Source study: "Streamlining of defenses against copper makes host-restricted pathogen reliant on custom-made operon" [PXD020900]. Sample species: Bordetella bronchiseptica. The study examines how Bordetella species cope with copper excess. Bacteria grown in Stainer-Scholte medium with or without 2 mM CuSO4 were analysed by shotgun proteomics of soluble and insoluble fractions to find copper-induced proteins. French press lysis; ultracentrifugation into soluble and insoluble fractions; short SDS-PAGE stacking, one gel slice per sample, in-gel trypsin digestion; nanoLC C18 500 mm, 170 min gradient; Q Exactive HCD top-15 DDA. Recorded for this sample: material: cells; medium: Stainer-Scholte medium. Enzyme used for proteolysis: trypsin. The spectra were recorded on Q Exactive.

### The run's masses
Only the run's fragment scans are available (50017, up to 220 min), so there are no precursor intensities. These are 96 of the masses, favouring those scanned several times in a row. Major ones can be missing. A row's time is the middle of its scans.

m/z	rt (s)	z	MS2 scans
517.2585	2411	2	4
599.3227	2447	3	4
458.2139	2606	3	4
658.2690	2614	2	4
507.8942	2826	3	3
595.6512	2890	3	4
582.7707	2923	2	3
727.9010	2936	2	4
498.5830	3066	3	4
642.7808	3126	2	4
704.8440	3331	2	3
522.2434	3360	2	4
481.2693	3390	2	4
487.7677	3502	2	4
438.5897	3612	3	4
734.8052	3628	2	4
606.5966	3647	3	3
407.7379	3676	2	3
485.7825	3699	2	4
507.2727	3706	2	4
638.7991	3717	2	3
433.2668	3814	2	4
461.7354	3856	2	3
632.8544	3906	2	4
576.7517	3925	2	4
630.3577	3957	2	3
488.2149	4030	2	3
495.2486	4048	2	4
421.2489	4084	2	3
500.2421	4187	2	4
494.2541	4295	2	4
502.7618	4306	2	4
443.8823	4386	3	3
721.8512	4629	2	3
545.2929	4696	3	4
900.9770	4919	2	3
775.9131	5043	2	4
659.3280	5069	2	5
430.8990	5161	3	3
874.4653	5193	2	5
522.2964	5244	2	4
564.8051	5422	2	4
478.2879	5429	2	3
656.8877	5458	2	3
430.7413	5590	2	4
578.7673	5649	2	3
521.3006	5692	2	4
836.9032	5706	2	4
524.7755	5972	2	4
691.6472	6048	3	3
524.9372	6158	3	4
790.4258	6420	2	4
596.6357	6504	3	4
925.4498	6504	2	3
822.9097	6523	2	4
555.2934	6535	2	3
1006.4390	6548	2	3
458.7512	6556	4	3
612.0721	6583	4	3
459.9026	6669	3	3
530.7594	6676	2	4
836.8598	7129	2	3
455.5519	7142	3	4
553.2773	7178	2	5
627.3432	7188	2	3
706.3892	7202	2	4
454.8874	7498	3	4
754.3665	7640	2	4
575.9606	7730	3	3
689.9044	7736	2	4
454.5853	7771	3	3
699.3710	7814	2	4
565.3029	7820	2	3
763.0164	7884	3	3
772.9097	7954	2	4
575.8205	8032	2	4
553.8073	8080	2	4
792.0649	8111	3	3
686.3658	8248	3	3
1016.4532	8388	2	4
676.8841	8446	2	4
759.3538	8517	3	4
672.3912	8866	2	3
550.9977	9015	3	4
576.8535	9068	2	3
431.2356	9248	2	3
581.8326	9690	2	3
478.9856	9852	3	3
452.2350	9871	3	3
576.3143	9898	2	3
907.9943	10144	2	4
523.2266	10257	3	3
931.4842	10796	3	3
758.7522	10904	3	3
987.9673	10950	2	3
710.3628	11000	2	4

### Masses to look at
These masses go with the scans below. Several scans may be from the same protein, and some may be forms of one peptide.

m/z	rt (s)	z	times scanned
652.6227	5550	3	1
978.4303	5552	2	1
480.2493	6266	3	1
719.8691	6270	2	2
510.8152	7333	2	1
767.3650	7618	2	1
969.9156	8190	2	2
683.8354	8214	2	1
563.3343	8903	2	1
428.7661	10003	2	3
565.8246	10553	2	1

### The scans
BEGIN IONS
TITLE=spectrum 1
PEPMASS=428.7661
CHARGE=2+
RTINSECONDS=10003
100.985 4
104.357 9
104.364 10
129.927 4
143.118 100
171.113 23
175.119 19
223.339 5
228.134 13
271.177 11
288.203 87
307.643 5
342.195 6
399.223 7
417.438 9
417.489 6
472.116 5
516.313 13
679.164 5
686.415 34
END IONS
Ion assignments:
175.119: y1 +R
288.203: y2 +I
516.313: y4 +LD
686.415: y6 +GL
171.113: b2 +GL
228.134: b3 +G
271.177: y2-NH3
143.118: a2
399.223: internal GLLD
Proposed sequence: GLGLLDIR
Confidence: 0.99
From: HPr kinase/phosphorylase (hprK, Q7U381)

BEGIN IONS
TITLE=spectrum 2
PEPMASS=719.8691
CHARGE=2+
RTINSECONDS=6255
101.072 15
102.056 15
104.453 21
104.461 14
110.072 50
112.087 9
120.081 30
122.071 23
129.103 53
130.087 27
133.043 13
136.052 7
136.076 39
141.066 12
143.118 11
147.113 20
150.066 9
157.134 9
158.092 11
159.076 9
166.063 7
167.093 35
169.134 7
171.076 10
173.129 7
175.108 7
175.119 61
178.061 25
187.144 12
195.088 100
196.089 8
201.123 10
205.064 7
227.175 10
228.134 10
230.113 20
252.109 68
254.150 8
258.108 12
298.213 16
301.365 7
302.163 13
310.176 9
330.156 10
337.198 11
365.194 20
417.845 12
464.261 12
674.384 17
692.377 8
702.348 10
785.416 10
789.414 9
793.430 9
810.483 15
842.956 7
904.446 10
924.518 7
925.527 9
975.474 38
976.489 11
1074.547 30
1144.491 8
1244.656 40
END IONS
Ion assignments:
175.119: y1 +R
674.384: y6
789.414: y7 +D
904.446: y8 +D
975.474: y9 +A
1074.547: y10 +V
1244.656: y12 +GL
195.088: b2 +GH
252.109: b3 +G
365.194: b4 +L
464.261: b5 +V
158.092: y1-NH3
167.093: a2
337.198: a4
173.129: internal LS-CO
201.123: internal LS
102.056: immonium E
110.072: immonium H
112.087: immonium R-NH3
196.089: b2 isotope
Proposed sequence: GHGLVADDAVELSR
Confidence: 0.99
From: HPr kinase/phosphorylase (hprK, Q7U381)

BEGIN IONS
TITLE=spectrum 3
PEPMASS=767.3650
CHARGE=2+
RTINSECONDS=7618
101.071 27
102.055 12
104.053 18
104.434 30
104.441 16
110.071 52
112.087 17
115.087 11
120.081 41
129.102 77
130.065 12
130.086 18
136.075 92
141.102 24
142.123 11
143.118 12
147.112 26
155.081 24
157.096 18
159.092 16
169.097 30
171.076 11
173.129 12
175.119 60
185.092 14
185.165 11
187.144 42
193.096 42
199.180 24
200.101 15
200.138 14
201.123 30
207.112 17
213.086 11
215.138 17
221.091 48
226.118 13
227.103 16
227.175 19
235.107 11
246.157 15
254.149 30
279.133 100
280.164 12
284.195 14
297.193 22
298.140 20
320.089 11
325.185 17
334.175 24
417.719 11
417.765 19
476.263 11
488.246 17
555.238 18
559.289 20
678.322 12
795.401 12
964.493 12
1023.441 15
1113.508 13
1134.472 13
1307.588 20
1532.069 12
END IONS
Ion assignments: no assignments
Proposed sequence: none found
A peptide near this m/z would explain some peaks: IIGVQTEDSDAMVR (2+), giving y1 175.119, b2 227.175, b3 284.195, y4 476.263, y6 678.322, y9 1023.441, y12 1307.588

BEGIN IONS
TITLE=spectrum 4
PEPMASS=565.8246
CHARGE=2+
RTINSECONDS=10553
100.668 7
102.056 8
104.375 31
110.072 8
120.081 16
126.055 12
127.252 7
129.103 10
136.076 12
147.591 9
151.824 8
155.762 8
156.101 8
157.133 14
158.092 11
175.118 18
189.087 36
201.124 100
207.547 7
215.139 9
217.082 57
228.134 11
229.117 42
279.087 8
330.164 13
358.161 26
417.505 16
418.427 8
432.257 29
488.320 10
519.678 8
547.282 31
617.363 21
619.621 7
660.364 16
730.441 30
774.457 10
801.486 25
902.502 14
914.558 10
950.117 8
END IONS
Ion assignments:
175.118: y1 +R
488.320: y4 +LIS
617.363: y5 +E
730.441: y6 +L
801.486: y7 +A
914.558: y8 +L
217.082: b2 +SE
330.164: b3 +L
158.092: y1-NH3
189.087: a2
102.056: immonium E
Proposed sequence: SELALELISR
Confidence: 0.99
From: HPr kinase/phosphorylase (hprK, Q7U381)

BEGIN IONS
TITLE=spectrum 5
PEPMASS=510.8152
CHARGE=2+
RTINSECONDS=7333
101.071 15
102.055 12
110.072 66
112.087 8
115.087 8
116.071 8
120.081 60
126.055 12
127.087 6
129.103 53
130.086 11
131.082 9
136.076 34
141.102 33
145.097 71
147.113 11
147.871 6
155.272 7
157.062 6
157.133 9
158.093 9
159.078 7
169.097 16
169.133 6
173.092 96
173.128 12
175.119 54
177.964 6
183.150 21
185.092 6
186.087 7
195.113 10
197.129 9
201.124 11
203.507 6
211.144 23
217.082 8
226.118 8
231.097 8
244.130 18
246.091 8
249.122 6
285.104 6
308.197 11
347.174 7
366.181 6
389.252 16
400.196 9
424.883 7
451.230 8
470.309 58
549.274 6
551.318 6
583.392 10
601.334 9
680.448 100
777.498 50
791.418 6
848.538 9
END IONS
Ion assignments:
175.119: y1 +R
470.309: y4 +PVV
583.392: y5 +L
680.448: y6 +P
777.498: y7 +P
389.252: y7 2+
848.538: y8 +A
173.092: b2 +TA
244.130: b3 +A
551.318: b6 +PPL
158.093: y1-NH3
226.118: b3-H2O
145.097: a2
141.102: internal AP-CO
169.097: internal AP
169.133: internal PV-CO
183.150: internal PL-CO
195.113: internal PP
197.129: internal PV
211.144: internal PL
308.197: internal PPL
112.087: immonium R-NH3
Proposed sequence: TAAPPLPVVR
Confidence: 0.99
From: Adenosylmethionine-8-amino-7-oxononanoate aminotransferase (bioA, A0ABR4R8M4)

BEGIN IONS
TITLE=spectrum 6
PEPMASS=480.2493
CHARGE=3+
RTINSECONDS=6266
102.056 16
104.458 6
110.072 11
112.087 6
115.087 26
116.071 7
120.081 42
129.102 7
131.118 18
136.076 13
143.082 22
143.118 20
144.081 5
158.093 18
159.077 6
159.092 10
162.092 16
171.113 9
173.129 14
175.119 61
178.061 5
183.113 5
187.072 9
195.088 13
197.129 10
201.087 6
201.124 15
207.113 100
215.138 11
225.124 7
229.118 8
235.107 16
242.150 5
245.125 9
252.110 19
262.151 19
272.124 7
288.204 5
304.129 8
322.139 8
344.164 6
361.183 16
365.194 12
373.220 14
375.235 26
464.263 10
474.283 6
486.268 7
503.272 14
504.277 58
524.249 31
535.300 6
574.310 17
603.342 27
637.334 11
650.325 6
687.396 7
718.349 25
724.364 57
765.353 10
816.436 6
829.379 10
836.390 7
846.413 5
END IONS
The same neutral mass as scan 2, at another charge and at about the same time. Recurring here: that scan's b2, b3, b4, b5 and y1.
Ion assignments:
175.119: y1 +R
262.151: y2 +S
375.235: y3 +L
504.277: y4 +E
603.342: y5 +V
195.088: b2 +GH
252.110: b3 +G
365.194: b4 +L
464.263: b5 +V
535.300: b6 +A
650.325: b7 +D
765.353: b8 +D
836.390: b9 +A
158.093: y1-NH3
245.125: y2-NH3
486.268: y4-H2O
102.056: immonium E
110.072: immonium H
112.087: immonium R-NH3
Proposed sequence: GHGLVADDAVELSR
Confidence: 0.99
From: HPr kinase/phosphorylase (hprK, Q7U381)
Further peaks fit a co-eluting peptide: SFSLYGER (2+), giving b2 235.107, b3 322.139, y3 361.183, y4 524.249, y5 637.334, y6 724.364

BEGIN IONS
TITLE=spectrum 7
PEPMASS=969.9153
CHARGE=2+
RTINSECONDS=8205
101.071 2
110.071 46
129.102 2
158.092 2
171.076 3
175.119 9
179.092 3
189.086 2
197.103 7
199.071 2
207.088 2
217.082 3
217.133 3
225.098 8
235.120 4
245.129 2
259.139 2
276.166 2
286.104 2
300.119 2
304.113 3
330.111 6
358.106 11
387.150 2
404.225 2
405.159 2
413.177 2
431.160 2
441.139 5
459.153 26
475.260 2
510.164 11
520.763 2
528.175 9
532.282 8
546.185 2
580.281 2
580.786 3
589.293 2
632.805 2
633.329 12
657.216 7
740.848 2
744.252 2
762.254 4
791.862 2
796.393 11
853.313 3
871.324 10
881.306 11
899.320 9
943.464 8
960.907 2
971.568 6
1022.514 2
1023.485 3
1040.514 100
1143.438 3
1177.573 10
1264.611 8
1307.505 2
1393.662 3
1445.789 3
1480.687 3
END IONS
Ion assignments:
175.119: y1 +R
276.166: y2 +T
404.225: y3 +Q
475.260: y4 +A
532.282: y5 +G
633.329: y6 +T
796.393: y7 +Y
943.464: y8 +F
1040.514: y9 +P
520.763: y9 2+
1177.573: y10 +H
589.293: y10 2+
1264.611: y11 +S
632.805: y11 2+
1480.687: y13 +SE
740.848: y13 2+
358.106: b3 +C[Pyro-carbamidomethyl]DV
459.153: b4 +T
546.185: b5 +S
762.254: b7 +ES
899.320: b8 +H
1143.438: b10 +PF
158.092: y1-NH3
259.139: y2-NH3
1022.514: y9-H2O
1023.485: y9-NH3
580.281: y10-H2O 2+
441.139: b4-H2O
528.175: b5-H2O
657.216: b6-H2O
744.252: b7-H2O
881.306: b8-H2O
330.111: a3
431.160: a4
871.324: a8
960.907: parent-H2O 2+
171.076: internal TS-H2O
189.086: internal TS
197.103: internal SH-CO
199.071: internal SE-H2O
207.088: internal SH-H2O
217.082: internal SE
217.133: internal PF-CO
225.098: internal SH
235.120: internal HP
245.129: internal PF
286.104: internal SES-H2O
304.113: internal SES
405.159: internal TSES
101.071: immonium Q
110.071: immonium H
580.786: y10-H2O 2+ isotope
Proposed sequence: C[Pyro-carbamidomethyl]DVTSESHPFYTGAQTR
Confidence: 0.70
From: Large ribosomal subunit protein bL31B (rpmE2, Q7WHE7), if the peptide is right

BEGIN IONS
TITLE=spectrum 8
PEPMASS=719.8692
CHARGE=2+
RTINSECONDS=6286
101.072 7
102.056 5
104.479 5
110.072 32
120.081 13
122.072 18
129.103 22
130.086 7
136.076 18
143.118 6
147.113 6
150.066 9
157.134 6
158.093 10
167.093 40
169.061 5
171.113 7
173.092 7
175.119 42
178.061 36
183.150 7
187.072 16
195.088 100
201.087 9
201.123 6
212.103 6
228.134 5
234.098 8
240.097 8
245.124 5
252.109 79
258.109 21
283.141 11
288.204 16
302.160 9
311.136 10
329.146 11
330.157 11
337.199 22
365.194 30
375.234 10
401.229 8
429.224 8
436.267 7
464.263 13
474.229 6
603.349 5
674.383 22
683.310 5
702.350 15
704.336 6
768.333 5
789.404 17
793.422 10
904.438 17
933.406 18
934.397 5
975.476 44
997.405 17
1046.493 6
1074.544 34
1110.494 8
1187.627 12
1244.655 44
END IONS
The same precursor as scan 2. Shared peaks include scan 2's b5, y1, y6, y7, y8, y9, y10 and y12.
Ion assignments:
175.119: y1 +R
375.234: y3 +LS
603.349: y5 +VE
674.383: y6 +A
789.404: y7 +D
904.438: y8 +D
975.476: y9 +A
1074.544: y10 +V
1187.627: y11 +L
1244.655: y12 +G
195.088: b2 +GH
252.109: b3 +G
365.194: b4 +L
464.263: b5 +V
158.093: y1-NH3
245.124: y2-NH3
234.098: b3-H2O
1046.493: b11-H2O
167.093: a2
337.199: a4
436.267: a5
143.118: internal GL-CO
171.113: internal GL
187.072: internal AD
201.123: internal LS
102.056: immonium E
110.072: immonium H
Proposed sequence: GHGLVADDAVELSR
Confidence: 0.99
From: HPr kinase/phosphorylase (hprK, Q7U381)

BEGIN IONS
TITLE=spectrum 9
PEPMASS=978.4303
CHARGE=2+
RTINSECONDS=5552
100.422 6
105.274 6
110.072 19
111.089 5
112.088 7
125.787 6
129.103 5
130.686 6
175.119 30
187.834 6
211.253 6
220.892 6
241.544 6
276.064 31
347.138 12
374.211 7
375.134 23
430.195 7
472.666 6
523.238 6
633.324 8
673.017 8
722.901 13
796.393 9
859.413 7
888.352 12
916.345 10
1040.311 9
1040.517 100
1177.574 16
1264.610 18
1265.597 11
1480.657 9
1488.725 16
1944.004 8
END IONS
Ion assignments:
175.119: y1 +R
633.324: y6
796.393: y7 +Y
1040.517: y9 +PF
1177.574: y10 +H
1264.610: y11 +S
276.064: b2 +C[Carbamidomethyl]D
375.134: b3 +V
916.345: b8
347.138: a3
888.352: a8
110.072: immonium H
112.088: immonium R-NH3
Proposed sequence: C[Carbamidomethyl]DVTSESHPFYTGAQTR
Confidence: 0.99
From: Large ribosomal subunit protein bL31B (rpmE2, Q7WHE7)

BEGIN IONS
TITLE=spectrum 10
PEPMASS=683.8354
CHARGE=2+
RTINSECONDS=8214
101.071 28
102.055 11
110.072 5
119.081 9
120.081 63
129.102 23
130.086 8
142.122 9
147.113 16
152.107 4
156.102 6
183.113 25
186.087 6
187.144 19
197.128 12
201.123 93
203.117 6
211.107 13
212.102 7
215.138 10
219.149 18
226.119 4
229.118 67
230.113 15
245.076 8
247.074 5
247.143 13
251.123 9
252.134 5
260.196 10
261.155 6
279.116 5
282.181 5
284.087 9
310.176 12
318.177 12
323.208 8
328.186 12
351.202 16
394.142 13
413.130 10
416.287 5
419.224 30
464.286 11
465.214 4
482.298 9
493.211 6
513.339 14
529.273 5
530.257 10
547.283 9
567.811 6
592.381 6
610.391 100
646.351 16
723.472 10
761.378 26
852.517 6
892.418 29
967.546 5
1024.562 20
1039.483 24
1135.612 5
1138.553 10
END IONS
Ion assignments:
147.113: y1 +K
261.155: y2 +N
318.177: y3 +G
419.224: y4 +T
547.283: y5 +Q
646.351: y6 +V
761.378: y7 +D
892.418: y8 +M
1039.483: y9 +F
1138.553: y10 +V
229.118: b2 +EV
328.186: b3 +V
129.102: y1-H2O
130.086: y1-NH3
529.273: y5-H2O
530.257: y5-NH3
211.107: b2-H2O
310.176: b3-H2O
102.055: a1
201.123: a2
212.102: internal QT-H2O
219.149: internal VF-CO
230.113: internal QT
247.074: internal MD
247.143: internal VF
251.123: internal FM-CO
279.116: internal FM
394.142: internal FMD
493.211: internal VFMD
101.071: immonium Q
120.081: immonium F
Proposed sequence: EVVFMDVQTGNK
Confidence: 0.99
From: Large ribosomal subunit protein bL31B (rpmE2, Q7WHE7)
Further peaks fit a co-eluting peptide: LTQGDELPPGVLK (2+), giving b2 215.138, y2 260.196, y4 416.287, y5 513.339, y6 610.391, y7 723.472, y8 852.517, y9 967.546, y10 1024.562

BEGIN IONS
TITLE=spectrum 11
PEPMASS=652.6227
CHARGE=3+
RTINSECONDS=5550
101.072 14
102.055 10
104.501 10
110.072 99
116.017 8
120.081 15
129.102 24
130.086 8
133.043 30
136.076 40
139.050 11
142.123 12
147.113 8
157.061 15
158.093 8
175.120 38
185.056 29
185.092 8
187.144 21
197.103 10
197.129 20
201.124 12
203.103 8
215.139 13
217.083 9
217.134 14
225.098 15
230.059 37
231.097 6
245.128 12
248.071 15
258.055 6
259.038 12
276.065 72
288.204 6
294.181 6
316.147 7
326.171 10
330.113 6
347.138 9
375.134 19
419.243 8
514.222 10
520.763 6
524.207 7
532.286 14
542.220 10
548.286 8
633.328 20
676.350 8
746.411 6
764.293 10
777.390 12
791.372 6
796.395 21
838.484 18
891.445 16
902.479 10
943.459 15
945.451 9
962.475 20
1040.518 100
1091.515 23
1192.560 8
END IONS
Same neutral mass as scan 9, at another charge and at about the same time. Recurring here: that scan's b2, b3, y1, y6, y7 and y9.
Ion assignments:
175.120: y1 +R
532.286: y5
633.328: y6 +T
796.395: y7 +Y
943.459: y8 +F
1040.518: y9 +P
520.763: y9 2+
791.372: y14 2+
276.065: b2 +C[Carbamidomethyl]D
375.134: b3 +V
158.093: y1-NH3
258.055: b2-H2O
133.043: a1
248.071: a2
347.138: a3
197.103: internal SH-CO
201.124: internal VT
217.083: internal SE
217.134: internal PF-CO
225.098: internal SH
245.128: internal PF
101.072: immonium Q
102.055: immonium E
110.072: immonium H
120.081: immonium F
136.076: immonium Y
Proposed sequence: C[Carbamidomethyl]DVTSESHPFYTGAQTR
Confidence: 0.99
From: Large ribosomal subunit protein bL31B (rpmE2, Q7WHE7)
Further peaks fit a co-eluting peptide: LTEANTQEMLR (2+), giving b2 215.139, y2 288.204, y3 419.243, y4 548.286, y5 676.350, y6 777.390, y8 962.475, y9 1091.515, y10 1192.560

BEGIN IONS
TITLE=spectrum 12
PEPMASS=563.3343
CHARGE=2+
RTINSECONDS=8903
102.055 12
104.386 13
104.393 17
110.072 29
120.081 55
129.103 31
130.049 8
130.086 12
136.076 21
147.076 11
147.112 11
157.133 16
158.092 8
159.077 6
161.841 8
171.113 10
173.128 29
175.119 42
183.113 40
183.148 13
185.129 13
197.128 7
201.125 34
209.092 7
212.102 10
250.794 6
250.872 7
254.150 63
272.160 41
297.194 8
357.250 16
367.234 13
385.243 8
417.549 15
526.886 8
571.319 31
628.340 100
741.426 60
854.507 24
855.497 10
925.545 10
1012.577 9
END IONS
Ion assignments:
175.119: y1 +R
571.319: y5
628.340: y6 +G
741.426: y7 +L
854.507: y8 +L
925.545: y9 +A
1012.577: y10 +S
201.125: b2 +LS
272.160: b3 +A
385.243: b4 +L
158.092: y1-NH3
183.113: b2-H2O
254.150: b3-H2O
367.234: b4-H2O
173.128: a2
357.250: a4
157.133: internal AL-CO
159.077: internal SA
171.113: internal LG
185.129: internal AL
212.102: internal GPG
102.055: immonium E
Proposed sequence: LSALLGPGLER
Confidence: 0.99
From: Adenosylmethionine-8-amino-7-oxononanoate aminotransferase (bioA, A0ABR4R8M4)

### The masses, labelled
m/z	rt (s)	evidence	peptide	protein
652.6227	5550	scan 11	C[Carbamidomethyl]DVTSESHPFYTGAQTR	rpmE2
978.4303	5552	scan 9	C[Carbamidomethyl]DVTSESHPFYTGAQTR	rpmE2
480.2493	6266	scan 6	GHGLVADDAVELSR	hprK
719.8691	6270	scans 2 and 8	GHGLVADDAVELSR	hprK
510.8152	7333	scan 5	TAAPPLPVVR	bioA
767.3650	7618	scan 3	unknown	-
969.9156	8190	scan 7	C[Pyro-carbamidomethyl]DVTSESHPFYTGAQTR (uncertain)	rpmE2, if the peptide is right
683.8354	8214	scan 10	EVVFMDVQTGNK	rpmE2
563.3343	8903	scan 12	LSALLGPGLER	bioA
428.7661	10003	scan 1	GLGLLDIR	hprK
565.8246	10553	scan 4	SELALELISR	hprK

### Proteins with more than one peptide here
- Scans 1, 2, 4, 6 and 8: 3 peptides of HPr kinase/phosphorylase (hprK, Q7U381). These scans cover residues 160-183 and 205-212 of its 308 residues.
- Scans 5 and 12: 2 peptides of Adenosylmethionine-8-amino-7-oxononanoate aminotransferase (bioA, A0ABR4R8M4). These scans cover residues 25-34 and 98-108 of its 424 residues.
- Scans 9, 10 and 11: 2 peptides of Large ribosomal subunit protein bL31B (rpmE2, Q7WHE7). These scans cover residues 11-22 and 47-63 of its 88 residues. Scan 7 may belong here too.